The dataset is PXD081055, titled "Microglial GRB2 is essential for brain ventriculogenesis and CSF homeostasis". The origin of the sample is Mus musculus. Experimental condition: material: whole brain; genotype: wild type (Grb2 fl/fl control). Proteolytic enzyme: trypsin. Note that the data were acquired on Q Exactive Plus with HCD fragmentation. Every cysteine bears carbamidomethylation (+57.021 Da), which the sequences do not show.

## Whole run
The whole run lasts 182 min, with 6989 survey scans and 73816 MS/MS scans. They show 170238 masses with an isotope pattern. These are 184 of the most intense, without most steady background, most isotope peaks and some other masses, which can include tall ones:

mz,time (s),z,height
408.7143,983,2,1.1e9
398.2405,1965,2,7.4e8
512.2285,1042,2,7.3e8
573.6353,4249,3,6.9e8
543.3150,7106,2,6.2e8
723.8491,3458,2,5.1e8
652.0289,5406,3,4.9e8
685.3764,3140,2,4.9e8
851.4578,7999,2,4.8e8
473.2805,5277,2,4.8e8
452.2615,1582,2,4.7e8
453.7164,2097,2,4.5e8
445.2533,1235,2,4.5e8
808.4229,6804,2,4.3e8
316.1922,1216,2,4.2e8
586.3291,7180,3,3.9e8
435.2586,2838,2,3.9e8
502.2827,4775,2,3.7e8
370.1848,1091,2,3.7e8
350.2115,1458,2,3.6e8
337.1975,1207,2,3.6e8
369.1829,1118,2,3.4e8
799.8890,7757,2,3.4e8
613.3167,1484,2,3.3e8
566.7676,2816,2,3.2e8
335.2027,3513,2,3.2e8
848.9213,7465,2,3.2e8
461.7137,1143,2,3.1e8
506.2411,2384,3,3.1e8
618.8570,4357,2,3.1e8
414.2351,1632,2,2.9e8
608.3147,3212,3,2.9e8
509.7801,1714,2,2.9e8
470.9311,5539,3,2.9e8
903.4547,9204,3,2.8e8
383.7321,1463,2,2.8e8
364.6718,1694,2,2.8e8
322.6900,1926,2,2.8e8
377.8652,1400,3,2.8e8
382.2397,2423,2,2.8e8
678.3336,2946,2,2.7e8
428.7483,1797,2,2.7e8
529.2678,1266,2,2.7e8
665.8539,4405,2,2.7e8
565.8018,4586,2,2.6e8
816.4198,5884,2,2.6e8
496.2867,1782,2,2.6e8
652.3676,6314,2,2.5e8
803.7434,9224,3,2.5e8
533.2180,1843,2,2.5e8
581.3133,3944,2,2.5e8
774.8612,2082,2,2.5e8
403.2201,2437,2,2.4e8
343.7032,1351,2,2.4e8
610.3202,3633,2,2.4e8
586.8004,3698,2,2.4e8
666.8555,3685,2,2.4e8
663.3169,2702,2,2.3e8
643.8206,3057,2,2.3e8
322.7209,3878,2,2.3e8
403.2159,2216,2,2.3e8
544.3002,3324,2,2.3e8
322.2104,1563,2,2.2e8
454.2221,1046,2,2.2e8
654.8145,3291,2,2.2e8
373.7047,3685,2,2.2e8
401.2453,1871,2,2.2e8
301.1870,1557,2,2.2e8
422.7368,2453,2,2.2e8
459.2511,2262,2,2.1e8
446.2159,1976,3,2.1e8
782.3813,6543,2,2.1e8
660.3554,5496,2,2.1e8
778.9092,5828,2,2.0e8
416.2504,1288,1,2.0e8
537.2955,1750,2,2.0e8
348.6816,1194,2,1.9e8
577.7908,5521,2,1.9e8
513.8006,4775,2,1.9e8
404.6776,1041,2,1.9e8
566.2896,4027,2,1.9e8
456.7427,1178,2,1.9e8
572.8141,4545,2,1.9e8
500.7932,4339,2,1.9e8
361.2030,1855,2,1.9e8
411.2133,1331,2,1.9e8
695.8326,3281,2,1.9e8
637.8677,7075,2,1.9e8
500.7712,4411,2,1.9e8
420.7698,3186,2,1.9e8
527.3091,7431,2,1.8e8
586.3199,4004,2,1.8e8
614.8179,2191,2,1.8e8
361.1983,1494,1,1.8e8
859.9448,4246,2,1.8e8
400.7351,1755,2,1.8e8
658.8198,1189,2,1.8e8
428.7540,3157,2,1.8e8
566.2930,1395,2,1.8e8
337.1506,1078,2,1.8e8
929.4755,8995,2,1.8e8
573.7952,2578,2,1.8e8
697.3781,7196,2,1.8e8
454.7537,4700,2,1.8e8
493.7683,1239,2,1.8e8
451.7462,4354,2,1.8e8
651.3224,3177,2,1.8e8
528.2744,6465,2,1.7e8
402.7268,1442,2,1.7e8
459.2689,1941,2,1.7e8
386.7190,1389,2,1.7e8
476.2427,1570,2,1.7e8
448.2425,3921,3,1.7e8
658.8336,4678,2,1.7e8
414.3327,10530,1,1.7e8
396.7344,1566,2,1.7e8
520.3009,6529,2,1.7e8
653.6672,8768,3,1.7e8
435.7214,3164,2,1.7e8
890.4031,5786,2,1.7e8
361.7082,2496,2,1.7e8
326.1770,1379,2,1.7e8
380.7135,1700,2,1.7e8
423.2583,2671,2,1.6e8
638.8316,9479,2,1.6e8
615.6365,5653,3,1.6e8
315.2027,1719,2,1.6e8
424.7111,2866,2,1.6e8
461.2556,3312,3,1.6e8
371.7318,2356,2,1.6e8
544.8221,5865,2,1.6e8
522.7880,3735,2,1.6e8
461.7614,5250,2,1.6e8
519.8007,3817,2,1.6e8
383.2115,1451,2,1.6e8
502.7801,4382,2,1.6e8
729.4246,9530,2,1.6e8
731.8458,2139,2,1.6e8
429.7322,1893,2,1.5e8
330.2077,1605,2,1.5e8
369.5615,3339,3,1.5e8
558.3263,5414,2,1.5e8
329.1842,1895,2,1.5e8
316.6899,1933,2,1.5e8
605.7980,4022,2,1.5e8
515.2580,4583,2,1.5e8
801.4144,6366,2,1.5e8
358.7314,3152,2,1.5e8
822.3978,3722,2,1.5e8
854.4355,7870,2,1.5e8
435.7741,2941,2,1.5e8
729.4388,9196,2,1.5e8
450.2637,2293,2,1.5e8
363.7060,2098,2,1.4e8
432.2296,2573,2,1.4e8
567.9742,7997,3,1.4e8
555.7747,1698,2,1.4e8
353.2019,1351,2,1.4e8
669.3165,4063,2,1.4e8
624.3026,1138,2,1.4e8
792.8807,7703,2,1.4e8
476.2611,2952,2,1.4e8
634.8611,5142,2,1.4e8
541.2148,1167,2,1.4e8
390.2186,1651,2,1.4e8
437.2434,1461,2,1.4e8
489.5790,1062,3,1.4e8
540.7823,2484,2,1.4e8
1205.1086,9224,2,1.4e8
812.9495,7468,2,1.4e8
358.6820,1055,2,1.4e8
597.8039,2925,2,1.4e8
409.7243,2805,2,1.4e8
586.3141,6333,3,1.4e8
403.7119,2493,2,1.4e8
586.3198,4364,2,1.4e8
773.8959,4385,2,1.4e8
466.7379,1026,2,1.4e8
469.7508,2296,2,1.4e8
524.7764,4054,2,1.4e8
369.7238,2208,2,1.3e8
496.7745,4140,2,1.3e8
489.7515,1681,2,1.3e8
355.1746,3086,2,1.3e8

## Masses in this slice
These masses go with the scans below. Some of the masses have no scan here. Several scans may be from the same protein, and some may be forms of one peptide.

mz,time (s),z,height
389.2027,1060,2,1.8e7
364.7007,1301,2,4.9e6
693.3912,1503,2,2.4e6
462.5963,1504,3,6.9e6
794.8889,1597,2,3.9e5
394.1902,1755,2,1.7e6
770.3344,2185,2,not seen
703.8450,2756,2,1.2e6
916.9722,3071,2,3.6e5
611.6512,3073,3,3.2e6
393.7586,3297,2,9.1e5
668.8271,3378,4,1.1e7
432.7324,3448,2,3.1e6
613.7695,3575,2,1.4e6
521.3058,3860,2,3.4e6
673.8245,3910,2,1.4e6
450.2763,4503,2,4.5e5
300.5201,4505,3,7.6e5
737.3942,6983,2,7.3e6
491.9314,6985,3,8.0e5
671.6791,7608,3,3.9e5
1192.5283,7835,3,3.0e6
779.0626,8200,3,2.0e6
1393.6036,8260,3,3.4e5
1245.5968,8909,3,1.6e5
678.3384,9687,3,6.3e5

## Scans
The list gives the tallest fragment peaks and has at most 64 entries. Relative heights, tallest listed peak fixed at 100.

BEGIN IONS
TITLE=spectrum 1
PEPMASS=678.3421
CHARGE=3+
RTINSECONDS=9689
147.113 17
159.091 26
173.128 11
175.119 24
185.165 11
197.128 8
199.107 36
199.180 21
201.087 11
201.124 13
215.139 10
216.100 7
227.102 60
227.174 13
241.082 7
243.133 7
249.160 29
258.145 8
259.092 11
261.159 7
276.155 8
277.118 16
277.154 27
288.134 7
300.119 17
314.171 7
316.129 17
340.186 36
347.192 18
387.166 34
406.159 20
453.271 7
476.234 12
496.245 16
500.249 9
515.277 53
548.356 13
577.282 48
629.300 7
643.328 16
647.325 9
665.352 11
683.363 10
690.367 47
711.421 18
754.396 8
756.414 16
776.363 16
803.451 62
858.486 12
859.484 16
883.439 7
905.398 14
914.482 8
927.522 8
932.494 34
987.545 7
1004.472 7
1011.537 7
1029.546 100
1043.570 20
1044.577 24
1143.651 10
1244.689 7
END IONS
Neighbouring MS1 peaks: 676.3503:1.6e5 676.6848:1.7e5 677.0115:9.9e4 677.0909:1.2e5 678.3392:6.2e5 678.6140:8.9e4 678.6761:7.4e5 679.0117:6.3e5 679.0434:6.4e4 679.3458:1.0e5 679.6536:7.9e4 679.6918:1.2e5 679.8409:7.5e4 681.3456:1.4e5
Sequence: WEALFEEVPELLTEAEK (0.99)
Protein: Bifunctional purine biosynthesis protein ATIC (Atic, Q9CWJ9)
Fragment matches: 147.113: y1 | 159.091: immonium W | 197.128: VP internal | 199.107: PE-CO internal | 199.180: LL-CO internal | 201.087: EA internal | 215.139: LT internal | 227.102: PE internal | 227.174: LL internal | 241.082: EE-H2O internal | 243.133: EL internal | 258.145: y2-H2O | 259.092: EE internal | 261.159: LF internal | 276.155: y2 | 277.118: FE internal | 288.134: a2 | 314.171: EAL internal | 316.129: b2 | 340.186: PEL internal | 347.192: y3 | 387.166: b3 | 406.159: FEE internal | 453.271: PELL internal | 476.234: y4 | 500.249: b4 | 515.277: y9 2+ | 577.282: y5 | 683.363: PELLTE internal | 690.367: y6 | 776.363: b6 | 803.451: y7 | 905.398: b7 | 914.482: y8-H2O | 932.494: y8 | 1004.472: b8 | 1011.537: y9-H2O | 1029.546: y9

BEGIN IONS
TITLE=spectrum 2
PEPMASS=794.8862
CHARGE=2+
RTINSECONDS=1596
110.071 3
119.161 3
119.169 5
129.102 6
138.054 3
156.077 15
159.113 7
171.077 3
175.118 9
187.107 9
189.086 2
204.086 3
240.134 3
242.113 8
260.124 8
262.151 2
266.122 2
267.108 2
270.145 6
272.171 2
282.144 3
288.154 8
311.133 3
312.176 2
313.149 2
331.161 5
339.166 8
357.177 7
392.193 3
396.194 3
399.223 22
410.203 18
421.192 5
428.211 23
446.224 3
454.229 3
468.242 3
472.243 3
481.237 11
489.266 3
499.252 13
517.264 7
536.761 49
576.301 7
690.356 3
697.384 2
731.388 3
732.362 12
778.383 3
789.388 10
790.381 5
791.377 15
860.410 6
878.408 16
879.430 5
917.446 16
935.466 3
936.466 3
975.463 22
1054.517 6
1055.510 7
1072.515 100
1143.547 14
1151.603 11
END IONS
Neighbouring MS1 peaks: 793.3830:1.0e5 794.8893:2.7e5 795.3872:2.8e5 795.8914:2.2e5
Sequence: SVTSAAPPSPATTHQH (0.99)
Protein: A-kinase anchor protein 5 (Akap5, D3YVF0)
Fragment matches: 110.071: immonium H | 156.077: y1 | 159.113: a2 | 171.077: TS-H2O internal | 187.107: b2 | 189.086: TS internal | 240.134: AAP internal | 242.113: TSA-H2O internal | 260.124: TSA internal | 266.122: y2-H2O | 267.108: y2-NH3 | 270.145: b3-H2O | 282.144: PPS internal | 288.154: b3 | 331.161: TSAA internal | 357.177: b4-H2O | 421.192: y3 | 428.211: b5-H2O | 446.224: b5 | 454.229: PSPAT internal | 489.266: a6 | 499.252: b6-H2O | 517.264: b6 | 536.761: y10 2+ | 791.377: y7 | 878.408: y8 | 975.463: y9 | 1072.515: y10 | 1143.547: y11

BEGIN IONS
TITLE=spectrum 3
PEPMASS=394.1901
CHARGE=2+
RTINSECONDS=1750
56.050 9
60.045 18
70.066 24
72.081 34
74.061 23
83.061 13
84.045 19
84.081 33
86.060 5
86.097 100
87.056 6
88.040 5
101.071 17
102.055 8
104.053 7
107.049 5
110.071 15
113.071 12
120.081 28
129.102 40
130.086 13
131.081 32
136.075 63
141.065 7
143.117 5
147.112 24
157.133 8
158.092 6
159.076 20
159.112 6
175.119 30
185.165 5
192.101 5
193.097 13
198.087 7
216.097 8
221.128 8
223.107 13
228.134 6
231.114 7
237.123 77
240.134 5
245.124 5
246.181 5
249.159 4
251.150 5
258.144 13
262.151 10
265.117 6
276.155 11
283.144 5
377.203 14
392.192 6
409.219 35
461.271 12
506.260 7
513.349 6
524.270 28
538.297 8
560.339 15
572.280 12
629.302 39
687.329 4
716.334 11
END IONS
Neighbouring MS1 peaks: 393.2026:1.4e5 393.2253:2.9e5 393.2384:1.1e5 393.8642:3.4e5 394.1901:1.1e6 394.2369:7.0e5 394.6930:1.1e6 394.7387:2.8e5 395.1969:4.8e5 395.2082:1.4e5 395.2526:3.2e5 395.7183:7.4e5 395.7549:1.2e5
Sequence: ASGYFSR (0.99)
Protein: Serine hydrolase RBBP9 (Rbbp9, O88851)
Fragment matches: 60.045: immonium S | 120.081: immonium F | 131.081: a2 | 136.075: immonium Y | 141.065: b2-H2O | 158.092: y1-NH3 | 159.076: b2 | 175.119: y1 | 198.087: b3-H2O | 216.097: b3 | 245.124: y2-NH3 | 262.151: y2 | 392.192: y3-NH3 | 409.219: y3 | 572.280: y4 | 629.302: y5 | 716.334: y6

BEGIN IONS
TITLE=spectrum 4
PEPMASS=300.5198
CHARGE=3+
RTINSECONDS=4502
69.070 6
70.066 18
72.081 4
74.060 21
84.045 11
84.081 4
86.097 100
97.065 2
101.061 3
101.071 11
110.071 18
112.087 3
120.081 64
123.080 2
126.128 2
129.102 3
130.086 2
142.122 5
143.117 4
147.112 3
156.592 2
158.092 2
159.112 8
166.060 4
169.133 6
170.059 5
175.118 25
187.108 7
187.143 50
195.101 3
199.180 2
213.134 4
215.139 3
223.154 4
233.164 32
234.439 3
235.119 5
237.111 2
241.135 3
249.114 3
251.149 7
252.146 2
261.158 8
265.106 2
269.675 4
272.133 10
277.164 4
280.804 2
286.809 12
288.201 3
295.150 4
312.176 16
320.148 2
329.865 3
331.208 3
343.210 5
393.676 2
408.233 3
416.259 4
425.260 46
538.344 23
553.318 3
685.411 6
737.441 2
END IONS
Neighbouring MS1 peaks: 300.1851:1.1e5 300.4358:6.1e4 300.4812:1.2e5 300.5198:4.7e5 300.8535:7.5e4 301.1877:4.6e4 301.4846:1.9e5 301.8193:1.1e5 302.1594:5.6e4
Sequence: TIFLLHR (0.99)
Protein: Translin-associated protein X (Tsnax, Q9QZE7)
Fragment matches: 74.060: a1 | 86.097: immonium L/I | 110.071: immonium H | 112.087: immonium R-NH3 | 120.081: immonium F | 156.592: y2 2+ | 158.092: y1-NH3 | 175.118: y1 | 187.143: a2 | 213.134: y3 2+ | 215.139: b2 | 223.154: LH-CO internal | 233.164: IF-CO internal | 251.149: LH internal | 261.158: IF internal | 269.675: y4 2+ | 295.150: y2-NH3 | 312.176: y2 | 343.210: y5 2+ | 408.233: y3-NH3 | 425.260: y3 | 538.344: y4 | 685.411: y5

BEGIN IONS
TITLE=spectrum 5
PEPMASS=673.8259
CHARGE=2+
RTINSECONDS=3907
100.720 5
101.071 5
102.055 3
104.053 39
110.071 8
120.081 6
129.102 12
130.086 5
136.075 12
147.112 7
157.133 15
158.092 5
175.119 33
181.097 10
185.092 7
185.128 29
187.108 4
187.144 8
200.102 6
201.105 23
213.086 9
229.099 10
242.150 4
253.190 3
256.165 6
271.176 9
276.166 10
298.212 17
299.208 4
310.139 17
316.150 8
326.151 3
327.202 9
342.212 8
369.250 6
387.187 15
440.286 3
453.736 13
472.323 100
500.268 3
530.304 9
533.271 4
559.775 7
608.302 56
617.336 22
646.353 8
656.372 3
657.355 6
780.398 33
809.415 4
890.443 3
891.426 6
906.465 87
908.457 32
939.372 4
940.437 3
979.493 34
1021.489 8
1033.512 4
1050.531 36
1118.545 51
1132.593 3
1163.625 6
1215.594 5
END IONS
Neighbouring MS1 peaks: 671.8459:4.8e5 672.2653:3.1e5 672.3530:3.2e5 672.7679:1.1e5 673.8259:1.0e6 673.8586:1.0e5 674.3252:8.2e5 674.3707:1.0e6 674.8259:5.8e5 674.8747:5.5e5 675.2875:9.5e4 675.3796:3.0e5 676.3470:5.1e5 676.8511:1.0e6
Sequence: MPPDPYLQETR (0.99)
Protein: Proline-rich transmembrane protein 1 (Prrt1, O35449)
Fragment matches: 101.071: immonium Q | 102.055: immonium E | 104.053: immonium M | 136.075: immonium Y | 158.092: y1-NH3 | 175.119: y1 | 185.092: PD-CO internal | 201.105: a2 | 213.086: PD internal | 229.099: b2 | 242.150: LQ internal | 276.166: y2 | 310.139: PPD internal | 326.151: b3 | 453.736: y7 2+ | 533.271: y4 | 559.775: y9 2+ | 608.302: y10 2+ | 646.353: y5 | 809.415: y6 | 906.465: y7 | 1021.489: y8 | 1118.545: y9 | 1215.594: y10
Likely also present: ALIAAQYSGAQVR, 2+, precursor 674.37. Ions: 185.128: b2 | 298.212: b3 | 369.250: b4 | 440.286: b5 | 530.304: y5 | 617.336: y6 | 780.398: y7 | 908.457: y8 | 979.493: y9 | 1050.531: y10

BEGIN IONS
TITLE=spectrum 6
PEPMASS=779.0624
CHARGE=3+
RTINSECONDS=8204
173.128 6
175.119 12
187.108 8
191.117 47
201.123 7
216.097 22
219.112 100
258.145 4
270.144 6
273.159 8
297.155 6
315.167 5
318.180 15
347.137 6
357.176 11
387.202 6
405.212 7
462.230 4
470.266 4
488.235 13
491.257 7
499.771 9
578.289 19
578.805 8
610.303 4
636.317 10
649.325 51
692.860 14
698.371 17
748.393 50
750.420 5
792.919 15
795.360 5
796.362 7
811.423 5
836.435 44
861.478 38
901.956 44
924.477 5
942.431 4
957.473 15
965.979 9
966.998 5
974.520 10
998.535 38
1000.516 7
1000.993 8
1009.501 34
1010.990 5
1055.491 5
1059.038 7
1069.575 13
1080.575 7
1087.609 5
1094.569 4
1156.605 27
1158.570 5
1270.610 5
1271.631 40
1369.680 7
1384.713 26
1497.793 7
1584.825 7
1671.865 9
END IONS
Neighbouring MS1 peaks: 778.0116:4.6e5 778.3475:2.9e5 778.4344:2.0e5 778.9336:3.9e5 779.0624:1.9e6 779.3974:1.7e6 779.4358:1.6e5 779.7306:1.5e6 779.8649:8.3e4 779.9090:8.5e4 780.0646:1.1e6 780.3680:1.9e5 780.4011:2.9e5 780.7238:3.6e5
Sequence: FAVSQMSSLLDSAHLVASSTQR (0.99)
Protein: AP-3 complex subunit delta-1 (Ap3d1, O54774)
Fragment matches: 173.128: SL-CO internal | 175.119: y1 | 187.108: VS internal | 191.117: a2 | 201.123: SL internal | 216.097: SQ internal | 219.112: b2 | 258.145: AVS internal | 297.155: VSQ-H2O internal | 315.167: VSQ internal | 318.180: b3 | 347.137: SQM internal | 387.202: b4-H2O | 405.212: b4 | 491.257: y4 | 499.771: y9 2+ | 578.289: y5 | 578.805: y11 2+ | 636.317: y12 2+ | 649.325: y6 | 692.860: y13 2+ | 748.393: y7 | 792.919: y15 2+ | 836.435: y16 2+ | 861.478: y8 | 901.956: y17 2+ | 957.473: b19-H2O 2+ | 965.979: y18 2+ | 998.535: y9 | 1000.993: y19-NH3 2+ | 1009.501: y19 2+ | 1059.038: y20 2+ | 1069.575: y10 | 1156.605: y11 | 1271.631: y12 | 1384.713: y13 | 1497.793: y14 | 1584.825: y15 | 1671.865: y16

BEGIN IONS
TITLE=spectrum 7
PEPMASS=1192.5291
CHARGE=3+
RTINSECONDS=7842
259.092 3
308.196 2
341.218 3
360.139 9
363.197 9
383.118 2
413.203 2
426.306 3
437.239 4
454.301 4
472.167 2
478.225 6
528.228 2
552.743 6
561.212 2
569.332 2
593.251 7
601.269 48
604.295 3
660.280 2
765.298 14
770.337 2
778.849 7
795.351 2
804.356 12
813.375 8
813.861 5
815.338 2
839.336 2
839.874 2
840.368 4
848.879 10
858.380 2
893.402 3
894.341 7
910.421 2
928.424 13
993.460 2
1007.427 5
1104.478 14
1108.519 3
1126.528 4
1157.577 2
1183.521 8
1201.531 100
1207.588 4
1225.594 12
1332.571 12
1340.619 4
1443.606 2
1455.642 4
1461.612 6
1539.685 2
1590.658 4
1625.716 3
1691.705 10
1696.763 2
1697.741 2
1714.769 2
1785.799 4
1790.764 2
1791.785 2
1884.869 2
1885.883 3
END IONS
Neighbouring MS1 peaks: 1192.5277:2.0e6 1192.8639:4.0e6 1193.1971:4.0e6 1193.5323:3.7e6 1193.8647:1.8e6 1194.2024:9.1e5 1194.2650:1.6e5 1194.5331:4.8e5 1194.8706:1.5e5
Sequence: LGLGIDEDDPTVDDTSAAVTEEMPPLEGDDDTSR (0.99)
Protein: Heat shock protein HSP 90-alpha (Hsp90aa1, P07901)
Fragment matches: 259.092: EE internal | 308.196: PPL internal | 341.218: b4 | 360.139: TEE internal | 363.197: y3 | 413.203: DPTV internal | 426.306: a5 | 437.239: PPLE internal | 454.301: b5 | 478.225: y4 | 528.228: PTVDD internal | 552.743: y10 2+ | 569.332: b6 | 593.251: y5 | 601.269: y11 2+ | 765.298: y7 | 894.341: y8 | 910.421: b9-H2O | 928.424: b9 | 1007.427: y9 | 1104.478: y10 | 1108.519: b11-H2O | 1126.528: b11 | 1183.521: y11-H2O | 1201.531: y11 | 1207.588: b12-H2O | 1225.594: b12 | 1332.571: y12 | 1340.619: b13 | 1443.606: y13-H2O | 1455.642: b14 | 1461.612: y13 | 1590.658: y14 | 1625.716: b16-H2O | 1691.705: y15 | 1696.763: b17-H2O | 1714.769: b17 | 1785.799: b18 | 1790.764: y16 | 1884.869: b19 | 1885.883: b19 iso1

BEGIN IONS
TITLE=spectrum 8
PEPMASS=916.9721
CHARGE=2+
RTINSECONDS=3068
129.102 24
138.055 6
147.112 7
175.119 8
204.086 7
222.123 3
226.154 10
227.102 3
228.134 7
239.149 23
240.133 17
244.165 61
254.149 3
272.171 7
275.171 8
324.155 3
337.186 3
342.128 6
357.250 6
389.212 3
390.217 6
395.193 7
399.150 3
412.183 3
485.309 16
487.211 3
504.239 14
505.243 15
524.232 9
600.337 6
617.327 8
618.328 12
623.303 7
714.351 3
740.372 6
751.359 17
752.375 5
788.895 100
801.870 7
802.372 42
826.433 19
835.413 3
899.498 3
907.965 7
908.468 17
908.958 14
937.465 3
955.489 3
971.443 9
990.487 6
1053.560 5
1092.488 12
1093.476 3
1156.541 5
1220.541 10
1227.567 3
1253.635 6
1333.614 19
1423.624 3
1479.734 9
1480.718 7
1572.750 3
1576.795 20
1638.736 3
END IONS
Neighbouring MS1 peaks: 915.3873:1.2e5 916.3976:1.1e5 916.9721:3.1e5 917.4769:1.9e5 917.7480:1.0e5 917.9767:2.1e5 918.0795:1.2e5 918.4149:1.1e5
Sequence: QKPPEAEVQPEDGALPK (0.99)
Protein: A-kinase anchor protein 5 (Akap5, D3YVF0)
Fragment matches: 129.102: y1-H2O | 147.112: y1 | 226.154: y2-H2O | 227.102: PE internal | 228.134: VQ internal | 239.149: b2-H2O | 240.133: b2-NH3 | 244.165: y2 | 324.155: PPE internal | 337.186: b3-NH3 | 342.128: PED internal | 357.250: y3 | 395.193: PPEA internal | 399.150: PEDG internal | 485.309: y5 | 524.232: PPEAE internal | 600.337: y6 | 623.303: PPEAEV internal | 740.372: y14 2+ | 788.895: y15 2+ | 826.433: y8 | 835.413: b16-NH3 2+ | 907.965: prec-H2O 2+ | 908.468: prec-NH3 2+ | 937.465: y9-NH3 | 990.487: b9-NH3 | 1053.560: y10 | 1253.635: y12 | 1479.734: y14 | 1572.750: b15-NH3 | 1576.795: y15

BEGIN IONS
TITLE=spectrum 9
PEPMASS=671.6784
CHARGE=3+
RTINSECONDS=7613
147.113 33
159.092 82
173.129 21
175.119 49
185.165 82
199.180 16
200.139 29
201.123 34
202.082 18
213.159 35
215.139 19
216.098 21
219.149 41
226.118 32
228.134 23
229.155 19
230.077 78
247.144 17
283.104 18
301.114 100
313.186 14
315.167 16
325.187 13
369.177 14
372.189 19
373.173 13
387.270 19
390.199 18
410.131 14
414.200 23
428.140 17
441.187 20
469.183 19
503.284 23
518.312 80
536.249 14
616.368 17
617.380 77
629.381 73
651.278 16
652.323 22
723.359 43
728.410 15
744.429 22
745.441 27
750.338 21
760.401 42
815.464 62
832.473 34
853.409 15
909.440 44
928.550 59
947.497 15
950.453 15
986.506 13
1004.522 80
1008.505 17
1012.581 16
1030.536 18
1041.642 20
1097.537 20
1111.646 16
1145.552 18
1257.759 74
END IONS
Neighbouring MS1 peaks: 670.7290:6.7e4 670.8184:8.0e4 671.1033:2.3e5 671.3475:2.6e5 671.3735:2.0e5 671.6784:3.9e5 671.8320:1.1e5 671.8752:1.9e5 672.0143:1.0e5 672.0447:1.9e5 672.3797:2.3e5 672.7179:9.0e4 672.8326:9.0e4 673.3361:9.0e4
Sequence: no reliable match
Some peaks fit a peptide that may have been co-isolated: DNALLAQLIQDK, 2+, precursor 671.38. Ions: 147.113: y1 | 230.077: b2 | 301.114: b3 | 390.199: y3 | 414.200: b4 | 503.284: y4 | 616.368: y5 | 744.429: y6 | 815.464: y7 | 928.550: y8

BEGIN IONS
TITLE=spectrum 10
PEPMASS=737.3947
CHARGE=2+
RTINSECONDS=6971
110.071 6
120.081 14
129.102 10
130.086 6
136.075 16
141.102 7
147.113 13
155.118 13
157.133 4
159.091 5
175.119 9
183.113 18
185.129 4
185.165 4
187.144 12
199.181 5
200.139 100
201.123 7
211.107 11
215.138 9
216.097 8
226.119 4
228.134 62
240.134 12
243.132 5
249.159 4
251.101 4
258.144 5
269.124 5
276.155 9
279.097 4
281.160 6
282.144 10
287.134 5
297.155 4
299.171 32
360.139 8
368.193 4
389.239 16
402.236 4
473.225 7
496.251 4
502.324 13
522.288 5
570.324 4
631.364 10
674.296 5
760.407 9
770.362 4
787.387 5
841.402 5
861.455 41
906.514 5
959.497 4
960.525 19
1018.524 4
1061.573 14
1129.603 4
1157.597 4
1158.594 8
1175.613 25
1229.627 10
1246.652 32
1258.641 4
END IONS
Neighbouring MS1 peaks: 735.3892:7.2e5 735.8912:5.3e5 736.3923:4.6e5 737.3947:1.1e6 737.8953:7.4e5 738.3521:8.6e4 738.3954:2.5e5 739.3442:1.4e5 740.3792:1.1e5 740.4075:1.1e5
Sequence: NLANTVTEEILEK (0.99)
Protein: Heterogeneous nuclear ribonucleoprotein Q (Syncrip, Q7TMK9)
Fragment matches: 129.102: y1-H2O | 130.086: y1-NH3 | 147.113: y1 | 157.133: LA-CO internal | 183.113: TV-H2O internal | 185.129: LA internal | 200.139: a2 | 201.123: TV internal | 211.107: b2-NH3 | 215.138: EI-CO internal | 216.097: NT internal | 228.134: b2 | 243.132: EI internal | 258.144: y2-H2O | 269.124: ANT-H2O internal | 276.155: y2 | 281.160: b3-H2O | 282.144: b3-NH3 | 287.134: ANT internal | 299.171: b3 | 360.139: TEE internal | 389.239: y3 | 473.225: TEEI internal | 496.251: b5-H2O | 502.324: y4 | 522.288: y9-H2O 2+ | 631.364: y5 | 760.407: y6 | 861.455: y7 | 960.525: y8 | 1061.573: y9 | 1157.597: y10-H2O | 1158.594: y10-NH3 | 1175.613: y10 | 1229.627: y11-NH3 | 1246.652: y11

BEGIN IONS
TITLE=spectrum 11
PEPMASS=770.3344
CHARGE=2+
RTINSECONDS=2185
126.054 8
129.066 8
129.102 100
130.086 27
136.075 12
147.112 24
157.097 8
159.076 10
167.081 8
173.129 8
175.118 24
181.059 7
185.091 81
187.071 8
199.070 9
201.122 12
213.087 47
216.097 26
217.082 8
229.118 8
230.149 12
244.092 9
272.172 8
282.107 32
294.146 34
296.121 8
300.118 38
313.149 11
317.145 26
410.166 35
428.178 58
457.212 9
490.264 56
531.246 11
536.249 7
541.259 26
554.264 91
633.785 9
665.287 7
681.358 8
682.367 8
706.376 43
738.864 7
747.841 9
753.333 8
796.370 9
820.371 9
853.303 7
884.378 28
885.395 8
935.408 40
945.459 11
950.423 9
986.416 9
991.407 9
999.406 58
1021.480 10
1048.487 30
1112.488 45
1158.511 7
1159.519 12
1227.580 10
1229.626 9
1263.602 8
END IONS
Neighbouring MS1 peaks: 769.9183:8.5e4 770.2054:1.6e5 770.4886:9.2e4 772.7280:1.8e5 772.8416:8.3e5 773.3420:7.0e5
Sequence: DPSQIDSNEPYM[+15.9949]K (0.99)
Protein: Eukaryotic translation initiation factor 3 subunit I (Eif3i, Q9QZD9)
Fragment matches: 129.102: y1-H2O | 130.086: y1-NH3 | 136.075: immonium Y | 147.112: y1 | 185.091: a2 | 201.122: ID-CO internal | 213.087: b2 | 216.097: SQ internal | 229.118: ID internal | 230.149: y2-CH4SO | 244.092: NE internal | 282.107: b3-H2O | 294.146: y2 | 300.118: b3 | 313.149: PSQ internal | 410.166: b4-H2O | 428.178: b4 | 457.212: y3 | 490.264: y4-CH4SO | 536.249: y4-H2O | 541.259: b5 | 554.264: y4 | 665.287: y5-H2O | 884.378: y7 | 935.408: y8-CH4SO | 999.406: y8 | 1048.487: y9-CH4SO | 1112.488: y9

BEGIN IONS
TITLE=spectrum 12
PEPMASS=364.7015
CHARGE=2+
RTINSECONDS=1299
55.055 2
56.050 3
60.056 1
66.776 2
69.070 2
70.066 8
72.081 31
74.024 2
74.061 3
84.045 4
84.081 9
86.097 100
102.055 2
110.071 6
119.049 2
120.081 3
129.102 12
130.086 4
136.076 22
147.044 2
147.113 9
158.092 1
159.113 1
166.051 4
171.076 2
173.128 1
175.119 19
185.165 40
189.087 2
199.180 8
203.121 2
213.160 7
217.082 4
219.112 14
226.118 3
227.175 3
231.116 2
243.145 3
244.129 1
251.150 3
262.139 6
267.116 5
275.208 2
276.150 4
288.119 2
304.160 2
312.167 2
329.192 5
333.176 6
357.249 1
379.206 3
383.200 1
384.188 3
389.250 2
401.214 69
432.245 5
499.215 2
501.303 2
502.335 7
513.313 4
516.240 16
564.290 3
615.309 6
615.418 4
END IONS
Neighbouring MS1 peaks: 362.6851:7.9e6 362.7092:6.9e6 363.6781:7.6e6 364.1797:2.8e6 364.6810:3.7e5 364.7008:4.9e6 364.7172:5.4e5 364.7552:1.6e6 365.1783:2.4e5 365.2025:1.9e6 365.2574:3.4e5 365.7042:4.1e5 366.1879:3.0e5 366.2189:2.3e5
Sequence: unknown

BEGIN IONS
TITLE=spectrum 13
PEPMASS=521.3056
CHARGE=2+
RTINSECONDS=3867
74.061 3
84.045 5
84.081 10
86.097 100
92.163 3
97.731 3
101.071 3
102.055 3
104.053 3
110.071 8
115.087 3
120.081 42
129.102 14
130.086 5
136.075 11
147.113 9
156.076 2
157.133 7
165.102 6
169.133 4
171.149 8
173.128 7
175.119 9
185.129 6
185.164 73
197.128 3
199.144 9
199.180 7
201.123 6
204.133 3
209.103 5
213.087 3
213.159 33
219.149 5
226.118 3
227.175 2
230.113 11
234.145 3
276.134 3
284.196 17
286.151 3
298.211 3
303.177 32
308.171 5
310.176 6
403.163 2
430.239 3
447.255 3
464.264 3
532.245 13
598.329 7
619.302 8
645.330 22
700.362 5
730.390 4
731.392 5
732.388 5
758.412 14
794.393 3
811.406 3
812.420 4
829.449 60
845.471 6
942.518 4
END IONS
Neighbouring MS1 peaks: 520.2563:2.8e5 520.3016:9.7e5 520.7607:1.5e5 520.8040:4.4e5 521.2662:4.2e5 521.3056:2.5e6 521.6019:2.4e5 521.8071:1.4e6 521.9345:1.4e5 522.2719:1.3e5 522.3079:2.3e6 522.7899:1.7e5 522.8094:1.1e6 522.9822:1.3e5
Sequence: VIALINDQR (0.99)
Protein: Amyloid beta precursor like protein 1 (Aplp1, Q03157)
Fragment matches: 84.045: immonium Q-NH3 | 86.097: immonium L/I | 101.071: immonium Q | 157.133: IA-CO internal | 175.119: y1 | 185.129: IA internal | 185.164: a2 | 199.180: LI-CO internal | 213.159: b2 | 227.175: LI internal | 284.196: b3 | 286.151: y2-NH3 | 298.211: IAL internal | 303.177: y2 | 532.245: y4 | 645.330: y5 | 758.412: y6 | 812.420: y7-NH3 | 829.449: y7

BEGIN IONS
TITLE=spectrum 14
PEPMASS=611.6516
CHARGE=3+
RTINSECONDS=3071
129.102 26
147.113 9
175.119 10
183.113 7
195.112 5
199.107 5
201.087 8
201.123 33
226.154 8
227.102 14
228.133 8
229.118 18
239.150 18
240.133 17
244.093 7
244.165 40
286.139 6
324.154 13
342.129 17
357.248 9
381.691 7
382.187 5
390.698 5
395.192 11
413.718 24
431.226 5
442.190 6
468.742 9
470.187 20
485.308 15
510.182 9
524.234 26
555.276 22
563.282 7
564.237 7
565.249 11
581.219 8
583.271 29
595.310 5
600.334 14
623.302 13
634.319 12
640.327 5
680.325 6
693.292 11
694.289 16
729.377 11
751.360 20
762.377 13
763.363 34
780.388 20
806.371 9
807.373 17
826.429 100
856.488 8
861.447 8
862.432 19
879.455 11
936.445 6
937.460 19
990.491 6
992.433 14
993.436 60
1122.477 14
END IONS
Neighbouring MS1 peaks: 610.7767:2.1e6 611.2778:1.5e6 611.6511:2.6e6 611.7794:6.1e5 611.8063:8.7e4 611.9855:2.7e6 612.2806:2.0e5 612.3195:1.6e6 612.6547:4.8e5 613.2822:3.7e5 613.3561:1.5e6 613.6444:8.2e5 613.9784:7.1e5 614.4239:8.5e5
The same neutral mass as scan 8, at another charge and at about the same time. The peaks in common include scan 8's y1, y2, y3, y5, y6 and y8.
Sequence: QKPPEAEVQPEDGALPK (0.99)
Protein: A-kinase anchor protein 5 (Akap5, D3YVF0)
Fragment matches: 129.102: y1-H2O | 147.113: y1 | 195.112: PP internal | 199.107: PE-CO internal | 201.087: EA internal | 201.123: EV-CO internal | 226.154: y2-H2O | 227.102: PE internal | 228.133: VQ internal | 229.118: EV internal | 239.150: b2-H2O | 240.133: b2-NH3 | 244.093: DGA internal | 244.165: y2 | 324.154: PPE internal | 342.129: PED internal | 357.248: y3 | 381.691: b7-H2O 2+ | 382.187: b7-NH3 2+ | 390.698: b7 2+ | 395.192: PPEA internal | 413.718: y8 2+ | 431.226: b8-H2O 2+ | 468.742: y9-H2O 2+ | 470.187: QPED internal | 485.308: y5 | 524.234: PPEAE internal | 563.282: b5-NH3 | 583.271: PEDGAL internal | 600.334: y6 | 623.302: PPEAEV internal | 634.319: b6-NH3 | 729.377: y7 | 762.377: b7-H2O | 763.363: b7-NH3 | 780.388: b7 | 826.429: y8 | 861.447: b8-H2O | 862.432: b8-NH3 | 879.455: b8 | 937.460: y9-NH3 | 990.491: b9-NH3

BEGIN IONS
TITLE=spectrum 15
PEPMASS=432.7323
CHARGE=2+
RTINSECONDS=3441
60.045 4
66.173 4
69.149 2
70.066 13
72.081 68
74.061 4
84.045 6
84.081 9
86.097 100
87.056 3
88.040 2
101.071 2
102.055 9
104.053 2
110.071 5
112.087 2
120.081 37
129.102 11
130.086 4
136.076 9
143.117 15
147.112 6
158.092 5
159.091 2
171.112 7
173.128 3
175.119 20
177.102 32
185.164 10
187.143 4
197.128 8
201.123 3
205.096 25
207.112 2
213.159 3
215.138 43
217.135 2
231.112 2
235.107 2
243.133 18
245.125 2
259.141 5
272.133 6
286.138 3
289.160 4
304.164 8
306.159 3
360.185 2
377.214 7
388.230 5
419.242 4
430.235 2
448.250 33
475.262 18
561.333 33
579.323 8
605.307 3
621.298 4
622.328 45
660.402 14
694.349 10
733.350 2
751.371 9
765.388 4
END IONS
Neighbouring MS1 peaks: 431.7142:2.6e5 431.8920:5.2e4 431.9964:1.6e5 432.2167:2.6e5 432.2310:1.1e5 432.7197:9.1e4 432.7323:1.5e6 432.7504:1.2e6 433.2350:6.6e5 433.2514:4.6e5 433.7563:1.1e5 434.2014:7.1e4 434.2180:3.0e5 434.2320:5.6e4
Sequence: LEFSVNR (0.99)
Protein: NIF3-like protein 1 (Nif3l1, Q9EQ80)
Fragment matches: 60.045: immonium S | 72.081: immonium V | 84.045: immonium E-H2O | 86.097: immonium L/I | 87.056: immonium N | 102.055: immonium E | 112.087: immonium R-NH3 | 120.081: immonium F | 158.092: y1-NH3 | 175.119: y1 | 207.112: FS-CO internal | 215.138: a2 | 235.107: FS internal | 243.133: b2 | 272.133: y2-NH3 | 289.160: y2 | 388.230: y3 | 475.262: y4 | 605.307: y5-NH3 | 622.328: y5 | 751.371: y6
Likely also present: GFVIATTR, 2+, precursor 432.75. Ions: 205.096: b2 | 304.164: b3 | 377.214: y3 | 448.250: y4 | 561.333: y5 | 660.402: y6

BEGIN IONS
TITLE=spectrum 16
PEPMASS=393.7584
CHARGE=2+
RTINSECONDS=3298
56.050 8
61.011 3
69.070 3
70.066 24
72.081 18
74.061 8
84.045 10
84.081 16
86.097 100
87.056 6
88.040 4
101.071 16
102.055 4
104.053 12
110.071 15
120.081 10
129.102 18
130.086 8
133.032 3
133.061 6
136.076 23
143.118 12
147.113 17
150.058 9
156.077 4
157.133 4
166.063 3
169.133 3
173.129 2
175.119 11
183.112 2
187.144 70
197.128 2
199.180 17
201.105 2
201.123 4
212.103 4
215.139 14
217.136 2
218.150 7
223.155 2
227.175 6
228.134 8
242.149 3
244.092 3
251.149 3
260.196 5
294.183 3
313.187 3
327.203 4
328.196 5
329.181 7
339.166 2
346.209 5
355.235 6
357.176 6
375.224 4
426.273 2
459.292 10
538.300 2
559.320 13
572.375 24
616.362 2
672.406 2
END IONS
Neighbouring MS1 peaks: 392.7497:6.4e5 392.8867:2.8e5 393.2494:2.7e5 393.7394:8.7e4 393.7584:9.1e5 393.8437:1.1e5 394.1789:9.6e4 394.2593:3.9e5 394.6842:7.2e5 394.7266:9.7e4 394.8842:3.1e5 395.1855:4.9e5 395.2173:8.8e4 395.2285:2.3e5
Sequence: TLLLQAK (0.98)
Protein: Tetratricopeptide repeat protein 39C (Ttc39c, Q8VE09)
Fragment matches: 74.061: a1 | 84.045: immonium Q-NH3 | 84.081: immonium K-NH3 | 86.097: immonium L/I | 101.071: immonium Q | 129.102: y1-H2O | 130.086: y1-NH3 | 147.113: y1 | 187.144: a2 | 197.128: b2-H2O | 199.180: LL-CO internal | 201.123: y2-NH3 | 215.139: b2 | 218.150: y2 | 227.175: LL internal | 242.149: LQ internal | 313.187: LQA internal | 328.196: y3-H2O | 329.181: y3-NH3 | 346.209: y3 | 355.235: LLQ internal | 426.273: LLQA internal | 459.292: y4 | 572.375: y5

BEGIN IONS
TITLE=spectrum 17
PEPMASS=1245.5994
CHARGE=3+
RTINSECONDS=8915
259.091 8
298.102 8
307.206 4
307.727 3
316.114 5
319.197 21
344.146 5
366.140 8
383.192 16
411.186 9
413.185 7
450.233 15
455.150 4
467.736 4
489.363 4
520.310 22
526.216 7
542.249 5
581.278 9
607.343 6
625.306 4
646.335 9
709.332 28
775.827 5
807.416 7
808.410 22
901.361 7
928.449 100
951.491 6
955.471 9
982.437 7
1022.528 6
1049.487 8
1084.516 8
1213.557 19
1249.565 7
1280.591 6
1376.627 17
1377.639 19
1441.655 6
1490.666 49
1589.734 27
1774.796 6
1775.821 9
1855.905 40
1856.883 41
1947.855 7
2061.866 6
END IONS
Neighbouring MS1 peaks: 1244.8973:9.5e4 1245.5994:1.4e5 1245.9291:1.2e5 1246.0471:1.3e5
Sequence: QVAPLENGAAAEEEEEPIPPMSSYCLLAESPYIK at M+2 (0.60)
Protein: AP-3 complex subunit delta-1 (Ap3d1, O54774), if the peptide is right
Fragment matches: 413.185: PPMS internal | 520.310: y4 | 607.343: y5 | 807.416: y7 | 928.449: y16 2+ | 951.491: b10 | 1022.528: b11 | 1280.591: b13 | 1855.905: y16

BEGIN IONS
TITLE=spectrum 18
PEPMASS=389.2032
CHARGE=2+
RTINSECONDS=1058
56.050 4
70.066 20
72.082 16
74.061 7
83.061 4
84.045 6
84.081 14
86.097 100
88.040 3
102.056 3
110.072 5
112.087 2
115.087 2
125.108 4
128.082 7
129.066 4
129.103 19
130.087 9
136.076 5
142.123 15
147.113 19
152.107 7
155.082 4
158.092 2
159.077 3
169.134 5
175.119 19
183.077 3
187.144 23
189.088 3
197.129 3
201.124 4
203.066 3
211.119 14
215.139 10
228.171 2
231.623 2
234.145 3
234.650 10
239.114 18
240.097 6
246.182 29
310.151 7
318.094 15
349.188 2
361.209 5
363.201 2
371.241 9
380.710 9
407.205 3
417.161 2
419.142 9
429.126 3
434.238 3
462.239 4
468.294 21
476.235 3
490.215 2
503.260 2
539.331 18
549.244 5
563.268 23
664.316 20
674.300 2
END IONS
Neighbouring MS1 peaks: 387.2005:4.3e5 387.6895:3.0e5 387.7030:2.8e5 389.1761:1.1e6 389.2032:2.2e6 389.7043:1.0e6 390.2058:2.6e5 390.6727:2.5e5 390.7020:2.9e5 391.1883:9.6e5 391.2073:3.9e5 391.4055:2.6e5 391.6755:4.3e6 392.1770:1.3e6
Sequence: LTSDDVK (0.99)
Protein: Small ribosomal subunit protein uS15 (Rps13, P62301)
Fragment matches: 72.082: immonium V | 74.061: immonium T | 84.081: immonium K-NH3 | 86.097: immonium L/I | 88.040: immonium D | 129.103: y1-H2O | 130.087: y1-NH3 | 147.113: y1 | 187.144: a2 | 189.088: TS internal | 197.129: b2-H2O | 203.066: SD internal | 215.139: b2 | 228.171: y2-H2O | 246.182: y2 | 318.094: SDD internal | 361.209: y3 | 417.161: SDDV internal | 419.142: TSDD internal | 476.235: y4 | 563.268: y5 | 664.316: y6

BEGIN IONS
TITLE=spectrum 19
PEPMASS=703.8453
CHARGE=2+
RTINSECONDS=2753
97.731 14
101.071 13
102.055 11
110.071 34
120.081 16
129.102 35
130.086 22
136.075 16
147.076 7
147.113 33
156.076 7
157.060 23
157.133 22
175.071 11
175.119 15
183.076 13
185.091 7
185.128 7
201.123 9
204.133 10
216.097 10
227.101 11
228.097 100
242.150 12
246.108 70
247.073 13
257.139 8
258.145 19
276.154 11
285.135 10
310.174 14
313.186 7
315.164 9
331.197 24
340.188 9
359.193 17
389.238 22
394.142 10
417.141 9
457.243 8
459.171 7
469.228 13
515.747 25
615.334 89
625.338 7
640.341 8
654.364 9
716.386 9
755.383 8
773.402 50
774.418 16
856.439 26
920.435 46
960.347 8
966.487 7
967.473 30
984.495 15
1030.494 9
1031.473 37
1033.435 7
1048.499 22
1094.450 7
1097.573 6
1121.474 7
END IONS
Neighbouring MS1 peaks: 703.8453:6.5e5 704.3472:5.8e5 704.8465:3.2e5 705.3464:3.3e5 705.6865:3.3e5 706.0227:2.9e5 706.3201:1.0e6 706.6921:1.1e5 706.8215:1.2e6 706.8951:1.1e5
Sequence: SSAIQM[+15.9949]GTPELEK (0.99)
Protein: A-kinase anchor protein 5 (Akap5, D3YVF0)
Fragment matches: 101.071: immonium Q | 102.055: immonium E | 129.102: y1-H2O | 130.086: y1-NH3 | 147.076: a2 | 147.113: y1 | 157.060: b2-H2O | 157.133: AI-CO internal | 175.071: b2 | 185.128: AI internal | 227.101: PE internal | 228.097: b3-H2O | 242.150: IQ internal | 246.108: b3 | 258.145: y2-H2O | 276.154: y2 | 313.186: AIQ internal | 331.197: a4 | 340.188: PEL internal | 359.193: b4 | 389.238: y3 | 469.228: PELE internal | 515.747: y9-H2O 2+ | 615.334: y5 | 716.386: y6 | 755.383: y7-H2O | 773.402: y7 | 856.439: y8-CH4SO | 920.435: y8 | 984.495: y9-CH4SO | 1030.494: y9-H2O | 1031.473: y9-NH3 | 1048.499: y9

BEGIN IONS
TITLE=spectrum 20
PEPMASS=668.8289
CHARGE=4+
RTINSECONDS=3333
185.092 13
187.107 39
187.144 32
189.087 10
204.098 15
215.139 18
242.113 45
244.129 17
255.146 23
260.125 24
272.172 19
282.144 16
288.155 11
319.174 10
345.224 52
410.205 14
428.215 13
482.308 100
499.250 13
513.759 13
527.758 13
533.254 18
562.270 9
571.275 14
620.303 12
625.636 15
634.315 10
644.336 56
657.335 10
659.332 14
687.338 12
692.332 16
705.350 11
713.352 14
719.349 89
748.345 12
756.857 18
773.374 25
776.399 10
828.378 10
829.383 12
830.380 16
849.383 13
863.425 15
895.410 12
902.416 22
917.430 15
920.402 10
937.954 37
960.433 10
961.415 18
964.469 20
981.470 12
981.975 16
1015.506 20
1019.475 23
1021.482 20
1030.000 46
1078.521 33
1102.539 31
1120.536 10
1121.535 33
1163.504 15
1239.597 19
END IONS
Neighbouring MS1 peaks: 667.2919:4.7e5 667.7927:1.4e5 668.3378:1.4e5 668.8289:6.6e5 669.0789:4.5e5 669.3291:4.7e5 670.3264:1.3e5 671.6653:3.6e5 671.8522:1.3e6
Against scan 2, this peptide measures about 1083.53 Da heavier. Shared peaks include scan 2's b2 and b3. Shifted by that mass, divided by the ion's charge: that scan's y1 to 1239.597 (y11 here), y10 2+ to 1078.521 (y20 2+ here).
Sequence: SVTSAAPPSPATTHQHSLEEPSN[+0.9840]GIR (0.98)
Protein: A-kinase anchor protein 5 (Akap5, D3YVF0)
Fragment matches: 185.092: PS internal | 187.107: b2 | 189.087: TS internal | 242.113: TSA-H2O internal | 260.125: TSA internal | 282.144: PPS internal | 288.155: b3 | 345.224: y3 | 428.215: b5-H2O | 499.250: b6-H2O | 620.303: y11 2+ | 625.636: y17 3+ | 644.336: y6 | 719.349: y20 3+ | 773.374: y7 | 902.416: y8 | 937.954: y17 2+ | 981.470: y18 2+ | 981.975: y18 2+ iso1 | 1015.506: y9 | 1021.482: y19-NH3 2+ | 1030.000: y19 2+ | 1078.521: y20 2+ | 1102.539: y10 | 1239.597: y11

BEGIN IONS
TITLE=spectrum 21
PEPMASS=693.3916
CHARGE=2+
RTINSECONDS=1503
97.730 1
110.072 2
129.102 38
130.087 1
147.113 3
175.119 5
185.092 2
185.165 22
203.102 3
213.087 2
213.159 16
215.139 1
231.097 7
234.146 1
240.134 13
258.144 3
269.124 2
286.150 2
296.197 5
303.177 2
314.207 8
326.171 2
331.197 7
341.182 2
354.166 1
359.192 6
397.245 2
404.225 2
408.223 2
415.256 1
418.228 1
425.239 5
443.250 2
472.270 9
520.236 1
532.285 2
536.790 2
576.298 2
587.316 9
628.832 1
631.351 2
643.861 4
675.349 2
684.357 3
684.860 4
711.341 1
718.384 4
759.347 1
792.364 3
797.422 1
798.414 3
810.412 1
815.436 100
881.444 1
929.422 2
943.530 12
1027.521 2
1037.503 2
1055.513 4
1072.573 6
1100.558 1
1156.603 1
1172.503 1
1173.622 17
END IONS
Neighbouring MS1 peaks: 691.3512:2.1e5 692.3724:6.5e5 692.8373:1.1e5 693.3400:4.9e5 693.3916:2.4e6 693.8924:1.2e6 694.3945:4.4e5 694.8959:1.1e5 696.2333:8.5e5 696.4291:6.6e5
Sequence: VITEKPSVQTQR (0.99)
Protein: A-kinase anchor protein 5 (Akap5, D3YVF0)
Fragment matches: 175.119: y1 | 185.092: PS internal | 185.165: a2 | 203.102: TE-CO internal | 213.087: TE-H2O internal | 213.159: b2 | 215.139: IT internal | 231.097: TE internal | 240.134: EK-H2O internal | 258.144: EK internal | 286.150: y2-NH3 | 296.197: b3-H2O | 303.177: y2 | 314.207: b3 | 341.182: TEK-H2O internal | 359.192: TEK internal | 404.225: y3 | 408.223: y7 2+ | 415.256: a4 | 425.239: b4-H2O | 443.250: b4 | 472.270: y8 2+ | 532.285: y4 | 536.790: y9 2+ | 587.316: y10 2+ | 631.351: y5 | 643.861: y11 2+ | 718.384: y6 | 797.422: y7-H2O | 798.414: y7-NH3 | 815.436: y7 | 943.530: y8 | 1072.573: y9 | 1156.603: y10-NH3 | 1173.622: y10

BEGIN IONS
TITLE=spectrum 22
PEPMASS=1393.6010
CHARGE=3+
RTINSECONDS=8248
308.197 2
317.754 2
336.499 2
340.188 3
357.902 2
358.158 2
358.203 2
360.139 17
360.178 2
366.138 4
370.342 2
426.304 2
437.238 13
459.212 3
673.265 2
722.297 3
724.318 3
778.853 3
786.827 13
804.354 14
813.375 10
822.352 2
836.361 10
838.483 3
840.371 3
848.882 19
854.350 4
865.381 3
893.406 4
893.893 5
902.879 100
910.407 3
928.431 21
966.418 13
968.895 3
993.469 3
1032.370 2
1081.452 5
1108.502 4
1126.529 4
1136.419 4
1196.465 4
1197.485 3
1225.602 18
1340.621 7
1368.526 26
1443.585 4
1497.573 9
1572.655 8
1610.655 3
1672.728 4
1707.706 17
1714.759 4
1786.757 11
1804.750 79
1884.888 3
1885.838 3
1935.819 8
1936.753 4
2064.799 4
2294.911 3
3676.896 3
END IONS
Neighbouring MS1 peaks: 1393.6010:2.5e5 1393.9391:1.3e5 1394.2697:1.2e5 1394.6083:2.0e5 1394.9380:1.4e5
Compared with scan 7, this peptide measures about 603.22 Da heavier. The peaks in common include that scan's b9, b11, b12, b13, b17 and b19. Moved by the same mass: scan 7's y3 to 966.418 (y8 here), y4 to 1081.452 (y9 here), y5 to 1196.465 (y10 here), y7 to 1368.526 (y12 here), y8 to 1497.573 (y13 here).
Sequence: LGLGIDEDDPTVDDTSAAVTEEMPPLEGDDDTSRMEEVD (0.90)
Protein: Heat shock protein HSP 90-alpha (Hsp90aa1, P07901)
Fragment matches: 308.197: PPL internal | 340.188: PLE internal | 360.139: TEE internal | 437.238: PPLE internal | 459.212: VTEE internal | 854.350: y15 2+ | 865.381: y7 | 893.893: y16-H2O 2+ | 902.879: y16 2+ | 910.407: b9-H2O | 928.431: b9 | 966.418: y8 | 1081.452: y9 | 1108.502: b11-H2O | 1126.529: b11 | 1196.465: y10 | 1197.485: y21 2+ | 1225.602: b12 | 1340.621: b13 | 1368.526: y12 | 1497.573: y13 | 1610.655: y14 | 1707.706: y15 | 1714.759: b17 | 1786.757: y16-H2O | 1804.750: y16 | 1884.888: b19 | 1935.819: y17 | 2064.799: y18 | 2294.911: y20

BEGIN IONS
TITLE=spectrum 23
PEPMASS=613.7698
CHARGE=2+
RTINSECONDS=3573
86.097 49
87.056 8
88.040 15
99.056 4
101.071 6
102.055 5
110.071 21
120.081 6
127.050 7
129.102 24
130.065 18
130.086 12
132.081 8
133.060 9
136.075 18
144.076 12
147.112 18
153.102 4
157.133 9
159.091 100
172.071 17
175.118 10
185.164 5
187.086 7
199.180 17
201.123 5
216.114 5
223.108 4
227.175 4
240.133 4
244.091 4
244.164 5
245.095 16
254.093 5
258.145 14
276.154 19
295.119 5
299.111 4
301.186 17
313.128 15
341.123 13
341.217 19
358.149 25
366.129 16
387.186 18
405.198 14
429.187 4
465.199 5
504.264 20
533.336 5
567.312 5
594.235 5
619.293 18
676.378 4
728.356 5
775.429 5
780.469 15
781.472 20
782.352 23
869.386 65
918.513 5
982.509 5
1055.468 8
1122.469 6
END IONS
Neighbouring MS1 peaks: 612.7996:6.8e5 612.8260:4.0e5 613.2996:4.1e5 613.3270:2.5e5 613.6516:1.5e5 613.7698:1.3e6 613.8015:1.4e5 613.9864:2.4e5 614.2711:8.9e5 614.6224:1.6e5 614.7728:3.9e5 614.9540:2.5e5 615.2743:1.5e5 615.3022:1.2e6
Sequence: NGWSYDVEEK (0.99)
Protein: NADH dehydrogenase [ubiquinone] iron-sulfur protein 4, mitochondrial (Ndufs4, Q9CXZ1)
Fragment matches: 87.056: a1 | 88.040: immonium D | 102.055: immonium E | 129.102: y1-H2O | 130.086: y1-NH3 | 136.075: immonium Y | 144.076: a2 | 147.112: y1 | 159.091: immonium W | 172.071: b2 | 258.145: y2-H2O | 276.154: y2 | 341.123: b3-NH3 | 358.149: b3 | 366.129: SYD internal | 387.186: y3-H2O | 405.198: y3 | 465.199: SYDV internal | 504.264: y4 | 619.293: y5 | 782.352: y6 | 869.386: y7 | 1055.468: y8

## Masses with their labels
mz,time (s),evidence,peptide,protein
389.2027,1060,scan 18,LTSDDVK,Rps13
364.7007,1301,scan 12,no label,-
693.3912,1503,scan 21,VITEKPSVQTQR,Akap5
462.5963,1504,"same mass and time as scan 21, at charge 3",VITEKPSVQTQR,Akap5
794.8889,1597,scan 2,SVTSAAPPSPATTHQH,Akap5
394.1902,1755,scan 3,ASGYFSR,Rbbp9
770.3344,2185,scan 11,DPSQIDSNEPYM[+15.9949]K,Eif3i
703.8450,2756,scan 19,SSAIQM[+15.9949]GTPELEK,Akap5
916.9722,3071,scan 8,QKPPEAEVQPEDGALPK,Akap5
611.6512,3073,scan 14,QKPPEAEVQPEDGALPK,Akap5
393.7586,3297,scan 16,TLLLQAK,Ttc39c
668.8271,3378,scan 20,SVTSAAPPSPATTHQHSLEEPSN[+0.9840]GIR,Akap5
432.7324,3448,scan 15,LEFSVNR,Nif3l1
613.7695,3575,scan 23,NGWSYDVEEK,Ndufs4
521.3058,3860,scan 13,VIALINDQR,Aplp1
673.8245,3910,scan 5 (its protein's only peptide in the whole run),MPPDPYLQETR,Prrt1 (rests on one peptide)
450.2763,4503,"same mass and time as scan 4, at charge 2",TIFLLHR,Tsnax
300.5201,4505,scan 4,TIFLLHR,Tsnax
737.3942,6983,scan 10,NLANTVTEEILEK,Syncrip
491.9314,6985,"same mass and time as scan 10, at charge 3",NLANTVTEEILEK,Syncrip
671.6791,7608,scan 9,no label,-
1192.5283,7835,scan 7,LGLGIDEDDPTVDDTSAAVTEEMPPLEGDDDTSR,Hsp90aa1
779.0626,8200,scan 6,FAVSQMSSLLDSAHLVASSTQR,Ap3d1
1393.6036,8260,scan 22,LGLGIDEDDPTVDDTSAAVTEEMPPLEGDDDTSRMEEVD,Hsp90aa1
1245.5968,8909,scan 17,QVAPLENGAAAEEEEEPIPPMSSYCLLAESPYIK at M+2 (uncertain),"Ap3d1, if the peptide is right"
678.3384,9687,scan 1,WEALFEEVPELLTEAEK,Atic

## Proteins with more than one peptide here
- Scans 2, 8, 14, 19, 20 and 21: 5 peptides of A-kinase anchor protein 5 (Akap5, D3YVF0). These scans cover residues 96-112, 213-225, 229-240 and 254-279 of its 745 residues.
- Scans 7 and 22: 2 peptides of Heat shock protein HSP 90-alpha (Hsp90aa1, P07901). These scans cover residues 695-733 of its 733 residues.